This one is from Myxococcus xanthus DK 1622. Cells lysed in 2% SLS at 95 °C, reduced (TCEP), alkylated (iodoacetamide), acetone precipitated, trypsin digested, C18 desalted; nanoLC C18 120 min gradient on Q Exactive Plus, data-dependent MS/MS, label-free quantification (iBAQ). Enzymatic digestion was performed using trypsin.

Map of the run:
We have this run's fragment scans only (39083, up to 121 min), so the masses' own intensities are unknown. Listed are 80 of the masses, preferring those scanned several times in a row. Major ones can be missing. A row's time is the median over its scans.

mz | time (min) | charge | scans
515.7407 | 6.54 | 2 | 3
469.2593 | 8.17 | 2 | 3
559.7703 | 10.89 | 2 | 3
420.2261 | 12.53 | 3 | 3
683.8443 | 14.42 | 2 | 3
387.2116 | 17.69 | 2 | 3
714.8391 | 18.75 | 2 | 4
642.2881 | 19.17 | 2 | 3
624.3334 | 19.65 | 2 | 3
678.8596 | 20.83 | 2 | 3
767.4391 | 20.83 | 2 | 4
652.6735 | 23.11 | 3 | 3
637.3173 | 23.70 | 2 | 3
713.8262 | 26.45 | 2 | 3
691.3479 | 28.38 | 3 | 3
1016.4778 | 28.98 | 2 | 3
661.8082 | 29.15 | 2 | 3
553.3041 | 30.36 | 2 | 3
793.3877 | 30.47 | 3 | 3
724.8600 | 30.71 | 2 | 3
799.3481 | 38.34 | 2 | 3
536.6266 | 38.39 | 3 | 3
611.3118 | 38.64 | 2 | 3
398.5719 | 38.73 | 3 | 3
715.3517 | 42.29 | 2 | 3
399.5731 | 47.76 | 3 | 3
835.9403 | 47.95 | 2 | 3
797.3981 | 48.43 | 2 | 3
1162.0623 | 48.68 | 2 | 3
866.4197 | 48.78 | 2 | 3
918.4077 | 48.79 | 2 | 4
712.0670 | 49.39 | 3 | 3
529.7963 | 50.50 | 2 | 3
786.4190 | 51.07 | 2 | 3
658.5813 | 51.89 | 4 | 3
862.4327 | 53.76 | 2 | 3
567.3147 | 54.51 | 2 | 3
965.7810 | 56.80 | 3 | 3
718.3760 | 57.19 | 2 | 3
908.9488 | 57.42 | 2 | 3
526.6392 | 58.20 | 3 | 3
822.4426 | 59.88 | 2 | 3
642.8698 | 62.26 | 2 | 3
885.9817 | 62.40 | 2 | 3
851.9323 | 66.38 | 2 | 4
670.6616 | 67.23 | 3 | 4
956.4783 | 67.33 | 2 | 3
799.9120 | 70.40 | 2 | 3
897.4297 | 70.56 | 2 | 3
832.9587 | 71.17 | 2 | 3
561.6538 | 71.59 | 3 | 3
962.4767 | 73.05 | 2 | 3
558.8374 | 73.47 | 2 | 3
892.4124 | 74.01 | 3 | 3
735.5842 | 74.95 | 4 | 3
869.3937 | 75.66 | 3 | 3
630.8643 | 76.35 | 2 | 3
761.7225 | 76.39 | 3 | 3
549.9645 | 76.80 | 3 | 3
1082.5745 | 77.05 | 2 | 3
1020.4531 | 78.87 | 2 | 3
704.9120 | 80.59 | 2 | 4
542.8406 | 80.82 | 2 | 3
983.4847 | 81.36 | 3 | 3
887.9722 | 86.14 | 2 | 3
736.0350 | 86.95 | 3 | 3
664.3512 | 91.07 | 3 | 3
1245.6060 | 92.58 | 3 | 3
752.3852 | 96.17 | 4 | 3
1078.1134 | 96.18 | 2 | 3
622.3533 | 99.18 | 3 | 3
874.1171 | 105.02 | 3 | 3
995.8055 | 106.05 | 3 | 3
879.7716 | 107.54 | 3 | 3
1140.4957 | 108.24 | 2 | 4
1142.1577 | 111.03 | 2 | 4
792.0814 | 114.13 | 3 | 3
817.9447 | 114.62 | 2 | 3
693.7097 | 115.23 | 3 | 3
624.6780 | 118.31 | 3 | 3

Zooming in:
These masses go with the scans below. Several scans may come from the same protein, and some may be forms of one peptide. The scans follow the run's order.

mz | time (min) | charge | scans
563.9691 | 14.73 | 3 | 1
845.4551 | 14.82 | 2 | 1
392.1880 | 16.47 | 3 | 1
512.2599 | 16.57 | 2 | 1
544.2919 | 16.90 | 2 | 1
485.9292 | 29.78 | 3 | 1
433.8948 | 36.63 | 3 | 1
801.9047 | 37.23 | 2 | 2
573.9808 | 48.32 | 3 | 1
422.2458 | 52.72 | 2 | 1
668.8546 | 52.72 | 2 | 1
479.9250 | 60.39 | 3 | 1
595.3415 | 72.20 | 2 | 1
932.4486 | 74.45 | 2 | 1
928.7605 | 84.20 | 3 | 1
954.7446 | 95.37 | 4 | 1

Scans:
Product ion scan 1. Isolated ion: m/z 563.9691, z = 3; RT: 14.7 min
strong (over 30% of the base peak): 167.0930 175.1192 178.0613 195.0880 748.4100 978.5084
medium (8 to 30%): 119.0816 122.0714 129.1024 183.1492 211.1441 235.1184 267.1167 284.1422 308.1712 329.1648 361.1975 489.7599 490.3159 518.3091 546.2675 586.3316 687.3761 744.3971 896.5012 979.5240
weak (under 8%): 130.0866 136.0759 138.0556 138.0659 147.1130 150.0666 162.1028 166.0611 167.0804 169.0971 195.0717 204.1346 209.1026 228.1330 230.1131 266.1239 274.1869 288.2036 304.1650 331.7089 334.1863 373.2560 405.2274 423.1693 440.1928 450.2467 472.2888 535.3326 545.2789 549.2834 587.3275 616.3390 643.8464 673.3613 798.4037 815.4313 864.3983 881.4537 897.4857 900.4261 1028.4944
What each peak is: [(167.0930, "a2"), (175.1192, "y1"), (183.1492, "int(PL-CO)"), (195.0880, "b2"), (209.1026, "int(HA)"), (211.1441, "int(PL)"), (228.1330, "int(QV)"), (235.1184, "int(HP)"), (274.1869, "y2"), (308.1712, "int(LGH)"), (405.2274, "b4"), (489.7599, "y9^2"), (490.3159, "a5"), (518.3091, "b5"), (549.2834, "y10-H2O^2"), (586.3316, "y5"), (673.3613, "y6"), (744.3971, "y7"), (748.4100, "y14^2"), (881.4537, "y8"), (978.5084, "y9")]
Top candidate: GHPLLGHPHASPSQVR [0.99]

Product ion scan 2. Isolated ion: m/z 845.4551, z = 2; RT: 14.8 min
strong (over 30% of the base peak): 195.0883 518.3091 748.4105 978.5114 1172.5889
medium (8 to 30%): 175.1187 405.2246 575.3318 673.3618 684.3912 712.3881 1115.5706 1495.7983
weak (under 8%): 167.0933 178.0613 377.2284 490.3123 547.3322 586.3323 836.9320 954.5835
The same neutral mass as scan 1, at another charge and at about the same time. The peaks in common include scan 1's b2, b4, b5, y1, y5, y6, y9 and y14^2.
What each peak is: [(167.0933, "a2"), (175.1187, "y1"), (195.0883, "b2"), (377.2284, "a4"), (405.2246, "b4"), (490.3123, "a5"), (518.3091, "b5"), (547.3322, "a6"), (575.3318, "b6"), (586.3323, "y5"), (673.3618, "y6"), (684.3912, "a7"), (712.3881, "b7"), (748.4105, "y14^2"), (836.9320, "parent-NH3^2"), (978.5114, "y9"), (1115.5706, "y10"), (1172.5889, "y11"), (1495.7983, "y14")]
Top candidate: GHPLLGHPHASPSQVR [0.99]

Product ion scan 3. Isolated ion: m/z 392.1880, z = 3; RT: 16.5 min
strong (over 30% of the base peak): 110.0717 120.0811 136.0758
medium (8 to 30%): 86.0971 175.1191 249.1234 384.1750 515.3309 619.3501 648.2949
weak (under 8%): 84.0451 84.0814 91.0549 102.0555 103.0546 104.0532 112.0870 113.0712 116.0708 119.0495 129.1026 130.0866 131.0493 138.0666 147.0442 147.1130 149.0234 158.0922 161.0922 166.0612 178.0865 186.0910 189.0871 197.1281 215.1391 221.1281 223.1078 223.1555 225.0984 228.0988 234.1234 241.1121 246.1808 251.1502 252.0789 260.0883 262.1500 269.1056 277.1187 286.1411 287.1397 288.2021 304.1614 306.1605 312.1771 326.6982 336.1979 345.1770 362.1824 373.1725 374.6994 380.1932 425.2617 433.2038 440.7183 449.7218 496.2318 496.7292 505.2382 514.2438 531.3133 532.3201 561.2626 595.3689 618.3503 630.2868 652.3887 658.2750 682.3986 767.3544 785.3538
What each peak is: [(84.0451, "immonium E-H2O"), (86.0971, "immonium L/I"), (102.0555, "immonium E"), (110.0717, "immonium H"), (112.0870, "immonium R-NH3"), (120.0811, "immonium F"), (158.0922, "y1-NH3"), (175.1191, "y1"), (223.1555, "int(IH-CO)"), (225.0984, "int(HS)"), (249.1234, "a2"), (251.1502, "int(IH)"), (277.1187, "b2"), (304.1614, "y2"), (362.1824, "int(EIH-H2O)"), (380.1932, "int(EIH)"), (384.1750, "y6-H2O^2"), (433.2038, "y3"), (440.7183, "y7-H2O^2"), (449.7218, "y7^2"), (505.2382, "y8-H2O^2"), (514.2438, "y8^2"), (561.2626, "y4"), (630.2868, "y5-H2O"), (648.2949, "y5"), (785.3538, "y6")]
Top candidate: FEIHSQEER [0.99]

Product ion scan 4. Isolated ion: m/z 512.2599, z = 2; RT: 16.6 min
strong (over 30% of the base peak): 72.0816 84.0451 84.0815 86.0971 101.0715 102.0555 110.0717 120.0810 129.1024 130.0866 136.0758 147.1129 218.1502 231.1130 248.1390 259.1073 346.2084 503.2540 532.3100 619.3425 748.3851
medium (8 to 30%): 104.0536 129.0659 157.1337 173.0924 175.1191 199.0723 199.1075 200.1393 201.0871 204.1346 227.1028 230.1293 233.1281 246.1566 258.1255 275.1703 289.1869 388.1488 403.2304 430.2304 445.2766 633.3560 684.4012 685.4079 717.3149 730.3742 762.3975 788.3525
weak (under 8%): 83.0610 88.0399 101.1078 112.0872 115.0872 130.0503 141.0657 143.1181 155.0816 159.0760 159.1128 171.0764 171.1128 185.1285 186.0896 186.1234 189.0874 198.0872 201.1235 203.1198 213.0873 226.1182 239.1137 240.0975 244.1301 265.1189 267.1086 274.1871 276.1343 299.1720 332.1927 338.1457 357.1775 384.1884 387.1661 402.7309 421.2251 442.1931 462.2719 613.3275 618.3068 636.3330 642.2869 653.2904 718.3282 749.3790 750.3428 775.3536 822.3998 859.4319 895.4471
What each peak is: [(72.0816, "immonium V"), (84.0451, "immonium E-H2O"), (84.0815, "immonium K-NH3"), (101.0715, "a1"), (101.1078, "immonium K"), (102.0555, "immonium E"), (120.0810, "immonium F"), (129.1024, "y1-H2O"), (130.0866, "y1-NH3"), (147.1129, "y1"), (200.1393, "y2-H2O"), (201.1235, "y2-NH3"), (218.1502, "y2"), (226.1182, "int(SVG-H2O)"), (244.1301, "int(SVG)"), (248.1390, "a2"), (258.1255, "b2-H2O"), (259.1073, "b2-NH3"), (276.1343, "b2"), (289.1869, "y3"), (299.1720, "int(VGAA)"), (346.2084, "y4"), (387.1661, "b3-H2O"), (388.1488, "b3-NH3"), (445.2766, "y5"), (503.2540, "parent-H2O^2"), (532.3100, "y6"), (619.3425, "y7"), (717.3149, "b7-H2O"), (730.3742, "y8-H2O"), (748.3851, "y8"), (788.3525, "b8-H2O"), (895.4471, "y9")]
Top candidate: QFESSVGAAK [0.99]

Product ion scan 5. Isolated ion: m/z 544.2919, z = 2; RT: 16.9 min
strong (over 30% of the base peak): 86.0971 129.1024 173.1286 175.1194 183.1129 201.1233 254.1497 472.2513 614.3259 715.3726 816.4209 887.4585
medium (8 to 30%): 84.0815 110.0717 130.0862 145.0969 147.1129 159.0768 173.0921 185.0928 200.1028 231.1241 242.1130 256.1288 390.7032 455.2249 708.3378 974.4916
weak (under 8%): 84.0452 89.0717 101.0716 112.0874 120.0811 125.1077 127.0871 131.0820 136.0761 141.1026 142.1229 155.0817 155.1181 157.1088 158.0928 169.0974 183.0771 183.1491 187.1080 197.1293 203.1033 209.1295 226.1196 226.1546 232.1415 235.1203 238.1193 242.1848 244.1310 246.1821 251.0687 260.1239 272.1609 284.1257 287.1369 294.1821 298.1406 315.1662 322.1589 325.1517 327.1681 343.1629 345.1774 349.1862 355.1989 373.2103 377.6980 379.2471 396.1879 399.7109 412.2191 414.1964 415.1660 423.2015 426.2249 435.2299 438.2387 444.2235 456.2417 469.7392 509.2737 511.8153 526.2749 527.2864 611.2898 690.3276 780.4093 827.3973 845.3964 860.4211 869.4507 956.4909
What each peak is: [(84.0452, "immonium E-H2O"), (86.0971, "immonium L/I"), (112.0874, "immonium R-NH3"), (131.0820, "int(SA-CO)"), (141.1026, "int(AP-CO)"), (145.0969, "int(AT-CO)"), (155.0817, "int(AT-H2O)"), (157.1088, "y1-H2O"), (158.0928, "y1-NH3"), (159.0768, "int(SA)"), (169.0974, "int(AP)"), (173.0921, "int(AT)"), (173.1286, "a2"), (175.1194, "y1"), (183.1129, "b2-H2O"), (185.0928, "int(TT-H2O)"), (201.1233, "b2"), (203.1033, "int(TT)"), (226.1196, "int(TAA-H2O)"), (242.1130, "int(SAT-H2O)"), (244.1310, "int(TAA)"), (254.1497, "b3-H2O"), (260.1239, "int(SAT)"), (272.1609, "b3"), (287.1369, "y2-NH3"), (298.1406, "int(PAE)"), (345.1774, "int(ATTA)"), (349.1862, "y7-H2O^2"), (355.1989, "b4-H2O"), (373.2103, "b4"), (399.7109, "y8-H2O^2"), (435.2299, "y9-H2O^2"), (455.2249, "y4-NH3"), (456.2417, "b5-H2O"), (472.2513, "y4"), (527.2864, "b6-H2O"), (614.3259, "y6"), (715.3726, "y7"), (816.4209, "y8"), (869.4507, "y9-H2O"), (887.4585, "y9"), (974.4916, "y10")]
Top candidate: LSATTAAPAER [0.99]
Further peaks fit a co-eluting peptide: IKHPGEMFK/2 at m/z 543.79, with y1 147.1129, b2 242.1848, y2 294.1821, b3 379.2471, y5 611.2898, y6 708.3378, y7 845.3964

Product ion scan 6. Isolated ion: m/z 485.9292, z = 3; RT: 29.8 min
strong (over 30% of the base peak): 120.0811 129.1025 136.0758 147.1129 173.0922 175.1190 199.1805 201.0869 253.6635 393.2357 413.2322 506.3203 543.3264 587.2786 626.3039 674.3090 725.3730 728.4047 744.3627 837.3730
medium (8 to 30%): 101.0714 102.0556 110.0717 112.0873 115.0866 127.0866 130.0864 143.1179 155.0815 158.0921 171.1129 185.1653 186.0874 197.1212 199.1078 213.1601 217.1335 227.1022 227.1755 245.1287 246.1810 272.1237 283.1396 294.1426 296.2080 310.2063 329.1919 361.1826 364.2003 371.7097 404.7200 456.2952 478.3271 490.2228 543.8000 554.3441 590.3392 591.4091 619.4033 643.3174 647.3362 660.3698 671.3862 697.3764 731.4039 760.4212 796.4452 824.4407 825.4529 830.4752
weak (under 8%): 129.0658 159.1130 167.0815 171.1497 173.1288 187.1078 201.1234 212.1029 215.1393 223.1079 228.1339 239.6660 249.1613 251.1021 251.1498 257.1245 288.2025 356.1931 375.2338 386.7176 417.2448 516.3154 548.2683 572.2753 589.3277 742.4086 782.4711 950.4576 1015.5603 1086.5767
What each peak is: [(102.0556, "immonium E"), (110.0717, "immonium H"), (112.0873, "immonium R-NH3"), (120.0811, "b2-NH3^2"), (136.0758, "immonium Y"), (158.0921, "y1-NH3"), (175.1190, "y1"), (197.1212, "b3^2"), (253.6635, "b4^2"), (294.1426, "y5^2"), (310.2063, "b5^2"), (361.1826, "y3"), (393.2357, "b3"), (478.3271, "a4"), (490.2228, "y4"), (506.3203, "b4"), (587.2786, "y5"), (591.4091, "a5"), (619.4033, "b5"), (674.3090, "y6"), (782.4711, "b6"), (837.3730, "y7"), (950.4576, "y8")]
Top candidate: RVHLLYSPEGER [0.99]

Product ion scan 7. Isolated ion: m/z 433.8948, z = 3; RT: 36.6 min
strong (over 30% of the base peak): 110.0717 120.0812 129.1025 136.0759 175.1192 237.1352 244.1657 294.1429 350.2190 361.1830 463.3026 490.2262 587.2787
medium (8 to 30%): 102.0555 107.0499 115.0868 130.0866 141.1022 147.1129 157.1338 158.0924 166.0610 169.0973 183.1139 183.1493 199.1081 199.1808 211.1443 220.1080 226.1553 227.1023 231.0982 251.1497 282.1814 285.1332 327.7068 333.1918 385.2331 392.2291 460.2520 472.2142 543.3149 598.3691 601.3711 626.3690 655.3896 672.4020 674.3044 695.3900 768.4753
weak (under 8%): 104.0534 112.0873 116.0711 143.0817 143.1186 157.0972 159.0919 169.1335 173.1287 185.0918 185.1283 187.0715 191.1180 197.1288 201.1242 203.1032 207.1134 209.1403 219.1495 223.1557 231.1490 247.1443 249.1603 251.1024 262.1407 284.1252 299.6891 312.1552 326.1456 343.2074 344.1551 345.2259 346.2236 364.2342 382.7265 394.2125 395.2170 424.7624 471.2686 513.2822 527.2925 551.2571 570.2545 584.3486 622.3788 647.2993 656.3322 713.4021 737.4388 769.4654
Relative to scan 6, this peptide measures about 156.10 Da lighter. The peaks in common include scan 6's y1, y3, y4, y5, y5^2 and y6. Shifted by that mass: scan 6's b3 to 237.1352 (b2 here), b4 to 350.2190 (b3 here), b5 to 463.3026 (b4 here), b6 to 626.3690 (b5 here).
What each peak is: [(102.0555, "immonium E"), (110.0717, "immonium H"), (112.0873, "immonium R-NH3"), (136.0759, "immonium Y"), (157.0972, "int(SP-CO)"), (158.0924, "y1-NH3"), (175.1192, "y1"), (185.0918, "int(SP)"), (187.0715, "int(EG)"), (199.1081, "int(PE-CO)"), (209.1403, "a2"), (223.1557, "int(HL-CO)"), (227.1023, "int(PE)"), (237.1352, "b2"), (251.1024, "int(YS)"), (251.1497, "int(HL)"), (284.1252, "int(PEG)"), (294.1429, "y5^2"), (344.1551, "y3-NH3"), (350.2190, "b3"), (361.1830, "y3"), (364.2342, "int(HLL)"), (463.3026, "b4"), (472.2142, "y4-H2O"), (490.2262, "y4"), (570.2545, "y5-NH3"), (587.2787, "y5"), (598.3691, "a5"), (626.3690, "b5"), (674.3044, "y6"), (695.3900, "b6-H2O"), (713.4021, "b6")]
Top candidate: VHLLYSPEGER [0.99]

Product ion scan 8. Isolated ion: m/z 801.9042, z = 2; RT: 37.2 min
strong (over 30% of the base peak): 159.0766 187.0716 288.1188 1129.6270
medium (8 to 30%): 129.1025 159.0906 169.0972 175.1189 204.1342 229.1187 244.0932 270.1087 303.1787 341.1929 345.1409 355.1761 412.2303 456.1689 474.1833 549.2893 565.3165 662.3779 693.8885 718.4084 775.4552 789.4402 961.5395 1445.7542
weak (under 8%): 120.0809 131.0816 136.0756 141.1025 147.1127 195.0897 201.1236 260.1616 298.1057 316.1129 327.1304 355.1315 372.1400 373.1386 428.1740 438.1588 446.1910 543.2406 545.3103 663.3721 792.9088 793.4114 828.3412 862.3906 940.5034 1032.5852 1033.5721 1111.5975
What each peak is: [(129.1025, "y1-H2O"), (131.0816, "a2"), (141.1025, "int(PA-CO)"), (147.1127, "y1"), (159.0766, "b2"), (159.0906, "immonium W"), (169.0972, "int(PA)"), (187.0716, "int(GE)"), (195.0897, "int(HG)"), (204.1342, "y2"), (244.0932, "int(GEG)"), (270.1087, "b3-H2O"), (288.1188, "b3"), (298.1057, "int(EGE-H2O)"), (316.1129, "int(EGE)"), (327.1304, "b4-H2O"), (341.1929, "y3"), (345.1409, "b4"), (355.1761, "int(PAW)"), (373.1386, "int(GEGE)"), (412.2303, "y4"), (446.1910, "a5"), (456.1689, "b5-H2O"), (474.1833, "b5"), (549.2893, "y5"), (565.3165, "y10^2"), (662.3779, "y6"), (718.4084, "int(PAWILH)"), (775.4552, "y7"), (961.5395, "y8"), (1129.6270, "y10")]
Top candidate: TGEGEPAWILHAHGK [0.99]

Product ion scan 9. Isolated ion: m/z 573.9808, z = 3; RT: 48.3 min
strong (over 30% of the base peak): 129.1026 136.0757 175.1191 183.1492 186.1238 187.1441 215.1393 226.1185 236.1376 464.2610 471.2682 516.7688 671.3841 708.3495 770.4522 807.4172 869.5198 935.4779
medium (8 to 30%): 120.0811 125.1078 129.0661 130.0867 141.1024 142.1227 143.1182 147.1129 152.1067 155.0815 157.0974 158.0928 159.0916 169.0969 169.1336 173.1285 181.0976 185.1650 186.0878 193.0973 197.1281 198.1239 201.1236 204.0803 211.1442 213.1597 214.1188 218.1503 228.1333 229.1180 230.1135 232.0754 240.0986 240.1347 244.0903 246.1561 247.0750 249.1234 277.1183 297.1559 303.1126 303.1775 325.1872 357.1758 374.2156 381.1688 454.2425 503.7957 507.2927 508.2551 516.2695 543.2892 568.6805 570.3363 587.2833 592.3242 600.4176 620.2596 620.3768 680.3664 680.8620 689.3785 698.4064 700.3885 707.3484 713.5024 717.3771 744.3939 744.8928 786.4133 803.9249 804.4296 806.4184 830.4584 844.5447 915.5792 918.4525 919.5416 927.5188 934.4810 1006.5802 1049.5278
What each peak is: [(158.0928, "y1-NH3"), (159.0916, "immonium W"), (175.1191, "y1"), (187.1441, "a2"), (197.1281, "b2-H2O"), (215.1393, "b2"), (226.1185, "int(PAG)"), (236.1376, "y5^2"), (246.1561, "y2"), (297.1559, "int(PAGA)"), (303.1775, "y3"), (325.1872, "b3-H2O"), (374.2156, "y4"), (381.1688, "int(GWH)"), (454.2425, "y5-NH3"), (471.2682, "y5"), (503.7957, "y10^2"), (516.2695, "b9-H2O^2"), (516.7688, "b9-NH3^2"), (570.3363, "y6"), (671.3841, "y7"), (680.3664, "y13-H2O^2"), (680.8620, "y13-NH3^2"), (689.3785, "y13^2"), (744.3939, "y14-H2O^2"), (744.8928, "y14-NH3^2"), (770.4522, "y8"), (803.9249, "y15^2"), (804.4296, "y15^2 13C"), (869.5198, "y9"), (1006.5802, "y10")]
Top candidate: LTQQGWHVVTVPAGAR [0.99]

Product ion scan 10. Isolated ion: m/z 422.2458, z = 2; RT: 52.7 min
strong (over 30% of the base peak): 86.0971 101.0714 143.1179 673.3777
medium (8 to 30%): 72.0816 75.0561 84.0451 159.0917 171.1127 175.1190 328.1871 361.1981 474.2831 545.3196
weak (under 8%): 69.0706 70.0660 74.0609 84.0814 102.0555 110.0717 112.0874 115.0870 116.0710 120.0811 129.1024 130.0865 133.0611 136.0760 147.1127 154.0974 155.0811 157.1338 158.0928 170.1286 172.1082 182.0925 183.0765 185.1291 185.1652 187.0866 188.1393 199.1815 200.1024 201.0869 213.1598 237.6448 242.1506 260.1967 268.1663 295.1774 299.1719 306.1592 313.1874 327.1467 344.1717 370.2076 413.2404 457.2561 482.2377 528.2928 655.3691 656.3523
What each peak is: [(84.0451, "immonium Q-NH3"), (86.0971, "immonium L/I"), (101.0714, "immonium Q"), (112.0874, "immonium R-NH3"), (143.1179, "a2"), (157.1338, "int(AL-CO)"), (158.0928, "y1-NH3"), (159.0917, "immonium W"), (171.1127, "b2"), (172.1082, "int(QA-CO)"), (175.1190, "y1"), (185.1291, "int(AL)"), (200.1024, "int(QA)"), (242.1506, "int(IQ)"), (299.1719, "b3"), (313.1874, "int(IQA)"), (344.1717, "y2-NH3"), (361.1981, "y2"), (370.2076, "b4"), (413.2404, "parent-H2O^2"), (457.2561, "y3-NH3"), (474.2831, "y3"), (528.2928, "y4-NH3"), (545.3196, "y4"), (656.3523, "y5-NH3"), (673.3777, "y5")]
Top candidate: GIQALWR [0.99]

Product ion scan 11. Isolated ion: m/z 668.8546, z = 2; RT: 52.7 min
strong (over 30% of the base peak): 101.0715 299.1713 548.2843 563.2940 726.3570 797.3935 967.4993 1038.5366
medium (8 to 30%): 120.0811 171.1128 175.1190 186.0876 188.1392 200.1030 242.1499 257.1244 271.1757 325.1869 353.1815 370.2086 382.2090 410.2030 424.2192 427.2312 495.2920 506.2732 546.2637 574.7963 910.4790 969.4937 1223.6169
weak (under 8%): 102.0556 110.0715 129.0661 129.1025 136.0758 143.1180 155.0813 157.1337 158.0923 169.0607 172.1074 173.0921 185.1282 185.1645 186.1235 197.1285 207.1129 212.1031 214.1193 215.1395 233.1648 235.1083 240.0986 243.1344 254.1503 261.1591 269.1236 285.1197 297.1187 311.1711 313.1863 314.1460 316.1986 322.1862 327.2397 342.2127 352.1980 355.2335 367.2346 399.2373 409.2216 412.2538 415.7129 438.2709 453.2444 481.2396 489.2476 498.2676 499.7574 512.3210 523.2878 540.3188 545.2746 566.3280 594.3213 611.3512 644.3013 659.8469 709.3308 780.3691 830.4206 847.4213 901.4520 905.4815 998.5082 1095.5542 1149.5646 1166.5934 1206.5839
What each peak is: [(101.0715, "immonium Q"), (120.0811, "immonium F"), (129.0661, "int(AG)"), (136.0758, "immonium Y"), (143.1180, "a2"), (155.0813, "int(GP)"), (157.1337, "int(LA-CO)"), (158.0923, "y1-NH3"), (171.1128, "b2"), (172.1074, "int(QA-CO)"), (175.1190, "y1"), (185.1282, "int(LA)"), (186.0876, "int(GQ)"), (200.1030, "int(QA)"), (207.1129, "int(AY-CO)"), (235.1083, "int(AY)"), (242.1499, "int(AGL)"), (257.1244, "int(GQA)"), (271.1757, "a3"), (299.1713, "b3"), (313.1863, "int(AGLA)"), (314.1460, "int(GQAG)"), (322.1862, "y2"), (342.2127, "a4"), (352.1980, "b4-H2O"), (353.1815, "b4-NH3"), (370.2086, "b4"), (399.2373, "a5"), (409.2216, "y3"), (410.2030, "b5-NH3"), (427.2312, "b5"), (489.2476, "y4-NH3"), (506.2732, "y4"), (512.3210, "a6"), (523.2878, "b6-NH3"), (540.3188, "b6"), (546.2637, "y5-NH3"), (563.2940, "y5"), (574.7963, "y11-H2O^2"), (594.3213, "b7-NH3"), (611.3512, "b7"), (659.8469, "parent-H2O^2"), (709.3308, "y6-NH3"), (726.3570, "y6"), (780.3691, "y7-NH3"), (797.3935, "y7"), (910.4790, "y8"), (967.4993, "y9"), (1038.5366, "y10"), (1149.5646, "y11-NH3"), (1166.5934, "y11"), (1206.5839, "y12-NH3"), (1223.6169, "y12")]
Top candidate: LGQAGLAYGPSFR [0.99]

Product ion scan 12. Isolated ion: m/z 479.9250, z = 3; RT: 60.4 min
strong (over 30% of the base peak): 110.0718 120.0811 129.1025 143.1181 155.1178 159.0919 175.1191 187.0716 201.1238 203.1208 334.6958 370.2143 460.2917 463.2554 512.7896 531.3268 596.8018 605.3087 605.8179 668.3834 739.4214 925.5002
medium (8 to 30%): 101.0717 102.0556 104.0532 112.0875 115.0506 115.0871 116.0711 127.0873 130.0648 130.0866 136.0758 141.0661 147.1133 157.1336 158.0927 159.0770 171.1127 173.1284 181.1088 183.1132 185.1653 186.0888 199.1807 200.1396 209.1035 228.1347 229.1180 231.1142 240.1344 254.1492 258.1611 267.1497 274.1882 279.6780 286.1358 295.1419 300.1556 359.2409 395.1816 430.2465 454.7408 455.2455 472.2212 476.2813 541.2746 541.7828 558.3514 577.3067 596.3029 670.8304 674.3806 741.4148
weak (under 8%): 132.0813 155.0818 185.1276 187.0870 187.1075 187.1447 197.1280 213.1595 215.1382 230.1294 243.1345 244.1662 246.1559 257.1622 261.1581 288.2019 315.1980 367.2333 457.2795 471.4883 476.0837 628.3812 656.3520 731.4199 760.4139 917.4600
What each peak is: [(102.0556, "immonium E"), (110.0718, "immonium H"), (112.0875, "immonium R-NH3"), (115.0506, "b2"), (143.1181, "int(GL-CO)"), (157.1336, "int(LA-CO)"), (158.0927, "y1-NH3"), (159.0770, "int(GE-CO)"), (159.0919, "immonium W"), (171.1127, "int(GL)"), (175.1191, "y1"), (181.1088, "int(AH-CO)"), (185.1276, "int(LA)"), (187.0716, "int(GE)"), (187.1447, "int(TL-CO)"), (197.1280, "int(TL-H2O)"), (200.1396, "a3"), (201.1238, "int(EV-CO)"), (209.1035, "int(AH)"), (215.1382, "int(TL)"), (228.1347, "b3"), (229.1180, "int(EV)"), (246.1559, "y2"), (257.1622, "y5-H2O^2"), (300.1556, "int(LGE)"), (334.6958, "y6^2"), (359.2409, "y3"), (370.2143, "y7^2"), (395.1816, "int(WAH)"), (454.7408, "y8-NH3^2"), (455.2455, "y8-NH3^2 13C"), (460.2917, "y4"), (463.2554, "y8^2"), (472.2212, "int(GEVW)"), (512.7896, "y9^2"), (531.3268, "y5"), (577.3067, "y10^2"), (605.8179, "y11^2"), (668.3834, "y6"), (739.4214, "y7"), (925.5002, "y8")]
Top candidate: GGLGEVWAHATLAR [0.99]

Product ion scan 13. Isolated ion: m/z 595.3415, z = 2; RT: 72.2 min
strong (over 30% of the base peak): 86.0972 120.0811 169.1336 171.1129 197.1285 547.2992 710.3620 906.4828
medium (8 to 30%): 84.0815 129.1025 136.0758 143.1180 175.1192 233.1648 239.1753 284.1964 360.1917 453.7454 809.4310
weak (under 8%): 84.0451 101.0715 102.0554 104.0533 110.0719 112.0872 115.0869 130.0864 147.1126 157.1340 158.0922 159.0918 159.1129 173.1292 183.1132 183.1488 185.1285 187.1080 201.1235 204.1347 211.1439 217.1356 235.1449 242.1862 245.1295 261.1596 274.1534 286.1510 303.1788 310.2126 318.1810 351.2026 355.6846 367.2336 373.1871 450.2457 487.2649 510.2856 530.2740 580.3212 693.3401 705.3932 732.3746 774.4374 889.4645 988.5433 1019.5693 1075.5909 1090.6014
What each peak is: [(84.0451, "immonium Q-NH3"), (86.0972, "immonium L/I"), (101.0715, "immonium Q"), (112.0872, "immonium R-NH3"), (120.0811, "immonium F"), (136.0758, "immonium Y"), (143.1180, "a2"), (157.1340, "int(AL-CO)"), (158.0922, "y1-NH3"), (169.1336, "int(PV-CO)"), (171.1129, "b2"), (175.1192, "y1"), (183.1488, "int(LP-CO)"), (185.1285, "int(AL)"), (197.1285, "int(PV)"), (211.1439, "int(LP)"), (217.1356, "int(PF-CO)"), (245.1295, "int(PF)"), (284.1964, "b3"), (286.1510, "y2-NH3"), (303.1788, "y2"), (310.2126, "int(LPV)"), (355.6846, "y5^2"), (360.1917, "int(PVY)"), (373.1871, "int(PFQ)"), (450.2457, "y3"), (453.7454, "y7^2"), (510.2856, "y8^2"), (530.2740, "y4-NH3"), (547.2992, "y4"), (693.3401, "y5-NH3"), (710.3620, "y5"), (732.3746, "int(PVYPFQ)"), (809.4310, "y6"), (889.4645, "y7-NH3"), (906.4828, "y7"), (1019.5693, "y8"), (1090.6014, "y9")]
Top candidate: VALPVYPFQR [0.99]

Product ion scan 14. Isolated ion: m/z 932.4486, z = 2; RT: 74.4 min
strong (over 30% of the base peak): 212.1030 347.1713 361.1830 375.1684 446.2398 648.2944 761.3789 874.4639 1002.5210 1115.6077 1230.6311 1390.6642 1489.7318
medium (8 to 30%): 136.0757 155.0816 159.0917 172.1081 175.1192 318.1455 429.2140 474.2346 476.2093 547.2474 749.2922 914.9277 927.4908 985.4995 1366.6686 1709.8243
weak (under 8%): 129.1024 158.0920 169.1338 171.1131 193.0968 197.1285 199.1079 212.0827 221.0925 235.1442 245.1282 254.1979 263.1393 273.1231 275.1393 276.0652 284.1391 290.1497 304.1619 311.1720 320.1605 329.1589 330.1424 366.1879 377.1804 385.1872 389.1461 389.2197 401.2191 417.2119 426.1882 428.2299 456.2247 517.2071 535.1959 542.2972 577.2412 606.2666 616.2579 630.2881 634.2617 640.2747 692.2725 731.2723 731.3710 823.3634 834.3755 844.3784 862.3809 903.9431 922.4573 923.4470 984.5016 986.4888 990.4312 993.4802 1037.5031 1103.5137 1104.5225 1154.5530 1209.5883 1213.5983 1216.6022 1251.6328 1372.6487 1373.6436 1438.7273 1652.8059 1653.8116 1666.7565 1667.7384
What each peak is: [(136.0757, "immonium Y"), (155.0816, "b2"), (158.0920, "y1-NH3"), (175.1192, "y1"), (193.0968, "int(GY-CO)"), (212.1030, "b3"), (221.0925, "int(GY)"), (235.1442, "int(YV-CO)"), (263.1393, "int(YV)"), (276.0652, "int(C[Carbamidomethyl]D)"), (304.1619, "y2"), (318.1455, "int(PGY)"), (320.1605, "int(GYV)"), (347.1713, "a4"), (361.1830, "y3"), (375.1684, "b4"), (389.1461, "int(C[Carbamidomethyl]DI)"), (417.2119, "int(PGYV)"), (446.2398, "a5"), (456.2247, "b5-H2O"), (474.2346, "b5"), (476.2093, "y4"), (517.2071, "int(C[Carbamidomethyl]DIQ)"), (547.2474, "y5"), (577.2412, "int(PGYVC[Carbamidomethyl])"), (606.2666, "a6"), (616.2579, "b6-H2O"), (630.2881, "y6-H2O"), (634.2617, "b6"), (648.2944, "y6"), (692.2725, "int(PGYVC[Carbamidomethyl]D)"), (749.2922, "b7"), (761.3789, "y7"), (862.3809, "b8"), (874.4639, "y8"), (903.9431, "y16^2"), (923.4470, "parent-H2O^2"), (985.4995, "y9-NH3"), (990.4312, "b9"), (1002.5210, "y9"), (1103.5137, "b10"), (1104.5225, "b10 13C"), (1115.6077, "y10"), (1213.5983, "y11-NH3"), (1216.6022, "b11"), (1230.6311, "y11"), (1372.6487, "y12-H2O"), (1373.6436, "y12-NH3"), (1390.6642, "y12"), (1489.7318, "y13"), (1652.8059, "y14"), (1653.8116, "y14 13C"), (1709.8243, "y15")]
Top candidate: GPGYVC[Carbamidomethyl]DIQLLTADGER [0.99]

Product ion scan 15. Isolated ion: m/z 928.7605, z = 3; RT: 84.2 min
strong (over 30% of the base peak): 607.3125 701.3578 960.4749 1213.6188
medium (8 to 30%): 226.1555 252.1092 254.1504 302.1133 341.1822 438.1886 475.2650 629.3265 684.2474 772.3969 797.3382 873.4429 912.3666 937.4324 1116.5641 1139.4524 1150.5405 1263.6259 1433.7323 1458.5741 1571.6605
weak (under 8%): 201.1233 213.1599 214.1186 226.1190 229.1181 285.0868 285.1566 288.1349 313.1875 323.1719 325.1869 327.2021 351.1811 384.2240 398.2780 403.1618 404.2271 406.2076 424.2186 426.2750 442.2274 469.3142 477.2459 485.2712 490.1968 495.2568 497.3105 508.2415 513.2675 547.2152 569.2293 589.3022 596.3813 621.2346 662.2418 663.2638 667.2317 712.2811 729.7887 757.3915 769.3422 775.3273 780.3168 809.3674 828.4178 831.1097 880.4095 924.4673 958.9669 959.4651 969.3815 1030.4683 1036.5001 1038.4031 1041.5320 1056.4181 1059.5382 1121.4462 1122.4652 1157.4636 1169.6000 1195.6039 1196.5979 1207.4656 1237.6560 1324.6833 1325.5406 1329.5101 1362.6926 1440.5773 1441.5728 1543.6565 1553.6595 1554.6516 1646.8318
What each peak is: [(201.1233, "int(DL-CO)"), (229.1181, "int(DL)"), (252.1092, "b2"), (254.1504, "int(PGV)"), (288.1349, "int(TW)"), (302.1133, "int(WD)"), (341.1822, "int(PGVS)"), (351.1811, "y7^2"), (403.1618, "int(TWD)"), (404.2271, "y4"), (438.1886, "b3"), (442.2274, "int(PGVST)"), (475.2650, "y5"), (490.1968, "int(STWD)"), (513.2675, "int(PGVSTA)"), (569.2293, "b4"), (607.3125, "y13^2"), (667.2317, "b5-NH3"), (701.3578, "y7"), (729.7887, "b12^2"), (769.3422, "a6"), (772.3969, "y8"), (780.3168, "b6-NH3"), (797.3382, "b6"), (873.4429, "y9"), (912.3666, "b7"), (960.4749, "y10"), (969.3815, "b8"), (1038.4031, "b9-H2O"), (1041.5320, "y11-H2O"), (1056.4181, "b9"), (1059.5382, "y11"), (1116.5641, "y12"), (1139.4524, "b10-H2O"), (1157.4636, "b10"), (1195.6039, "y13-H2O"), (1196.5979, "y13-NH3"), (1213.6188, "y13"), (1325.5406, "b11-H2O"), (1458.5741, "b12"), (1543.6565, "a13"), (1553.6595, "b13-H2O"), (1554.6516, "b13-H2O 13C"), (1571.6605, "b13")]
Top candidate: NHWMDLN[Deamidated]GSTWDIPGVSTAPEAGATR [0.99]

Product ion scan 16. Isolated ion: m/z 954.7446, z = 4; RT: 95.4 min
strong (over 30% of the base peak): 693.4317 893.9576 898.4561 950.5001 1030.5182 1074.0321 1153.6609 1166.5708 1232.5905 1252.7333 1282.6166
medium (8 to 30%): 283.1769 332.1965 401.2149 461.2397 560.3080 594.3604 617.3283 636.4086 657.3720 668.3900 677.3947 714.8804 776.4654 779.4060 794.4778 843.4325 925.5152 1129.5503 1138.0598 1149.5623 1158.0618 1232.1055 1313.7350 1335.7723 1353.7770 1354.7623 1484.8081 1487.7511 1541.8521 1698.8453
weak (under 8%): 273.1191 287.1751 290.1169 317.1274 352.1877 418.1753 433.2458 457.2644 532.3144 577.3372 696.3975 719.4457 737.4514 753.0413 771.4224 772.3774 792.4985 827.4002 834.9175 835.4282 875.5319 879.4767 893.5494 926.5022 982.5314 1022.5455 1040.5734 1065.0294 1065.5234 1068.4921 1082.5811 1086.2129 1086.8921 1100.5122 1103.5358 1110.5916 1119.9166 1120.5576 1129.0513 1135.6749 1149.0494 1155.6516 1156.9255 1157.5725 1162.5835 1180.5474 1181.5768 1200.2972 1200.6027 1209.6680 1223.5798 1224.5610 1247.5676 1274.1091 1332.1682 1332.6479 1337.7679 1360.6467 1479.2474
What each peak is: [(273.1191, "int(GQS)"), (283.1769, "int(GPK)"), (290.1169, "int(TMG)"), (317.1274, "int(MGQ)"), (332.1965, "b3"), (401.2149, "y3"), (418.1753, "int(TMGQ)"), (433.2458, "a4"), (457.2644, "y8^2"), (461.2397, "b4"), (532.3144, "a5"), (560.3080, "b5"), (577.3372, "b11^2"), (617.3283, "b6"), (636.4086, "int(PKPTLV)"), (657.3720, "y11^2"), (668.3900, "b13-H2O^2"), (677.3947, "b13^2"), (714.8804, "y12^2"), (771.4224, "b15^2"), (779.4060, "y13^2"), (834.9175, "y14-NH3^2"), (843.4325, "y14^2"), (893.9576, "y15^2"), (950.5001, "y16^2"), (1030.5182, "y17^2"), (1040.5734, "b10"), (1065.0294, "y18-H2O^2"), (1065.5234, "y18-NH3^2"), (1074.0321, "y18^2"), (1082.5811, "y9-NH3"), (1086.2129, "y29^3"), (1129.0513, "y19-H2O^2"), (1129.5503, "y19-NH3^2"), (1138.0598, "y19^2"), (1153.6609, "b11"), (1157.5725, "y20-H2O^2"), (1158.0618, "y20-NH3^2"), (1166.5708, "y20^2"), (1223.5798, "y21-NH3^2"), (1252.7333, "b12"), (1274.1091, "y22-NH3^2"), (1282.6166, "y22^2"), (1313.7350, "y11"), (1335.7723, "b13-H2O"), (1353.7770, "b13"), (1484.8081, "b14"), (1487.7511, "y26^2"), (1541.8521, "b15")]
Top candidate: AFLEVGPKPTLVTMGQSC[Carbamidomethyl]ITQEDTLWVGSLRPER [0.98]

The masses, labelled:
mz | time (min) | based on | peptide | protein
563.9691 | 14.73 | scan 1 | GHPLLGHPHASPSQVR | Polyketide synthase (Q1D4F6)
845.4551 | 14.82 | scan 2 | GHPLLGHPHASPSQVR | Polyketide synthase (Q1D4F6)
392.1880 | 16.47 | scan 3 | FEIHSQEER | Polyketide synthase (Q1D4F6)
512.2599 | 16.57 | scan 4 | QFESSVGAAK | Polyketide synthase (Q1D4F6)
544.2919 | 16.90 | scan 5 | LSATTAAPAER | Polyketide synthase (Q1D4F6)
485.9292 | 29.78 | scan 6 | RVHLLYSPEGER | Polyketide synthase (Q1D4F6)
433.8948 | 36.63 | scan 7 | VHLLYSPEGER | Polyketide synthase (Q1D4F6)
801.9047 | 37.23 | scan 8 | TGEGEPAWILHAHGK | Polyketide synthase (Q1D4F6)
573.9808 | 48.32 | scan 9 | LTQQGWHVVTVPAGAR | Polyketide synthase (Q1D4F6)
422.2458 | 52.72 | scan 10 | GIQALWR | Polyketide synthase (Q1D4F6)
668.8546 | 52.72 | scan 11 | LGQAGLAYGPSFR | Polyketide synthase (Q1D4F6)
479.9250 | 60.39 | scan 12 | GGLGEVWAHATLAR | Polyketide synthase (Q1D4F6)
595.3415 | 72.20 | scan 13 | VALPVYPFQR | Polyketide synthase (Q1D4F6)
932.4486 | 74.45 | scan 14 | GPGYVC[Carbamidomethyl]DIQLLTADGER | Polyketide synthase (Q1D4F6)
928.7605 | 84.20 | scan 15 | NHWMDLN[Deamidated]GSTWDIPGVSTAPEAGATR | Polyketide synthase (Q1D4F6)
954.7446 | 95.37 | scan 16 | AFLEVGPKPTLVTMGQSC[Carbamidomethyl]ITQEDTLWVGSLRPER | Polyketide synthase (Q1D4F6)

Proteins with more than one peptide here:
- Scans 1, 2, 3, 4, 5, 6, 7, 8, 9, 10, 11, 12, 13, 14, 15 and 16: 15 peptides of Polyketide synthase (MXAN_4292, Q1D4F6). These scans cover residues 830-863, 897-906, 908-959, 1016-1027, 1031-1065, 1088-1107, 1168-1181, 1187-1203 and 1275-1290 of its 1843 residues.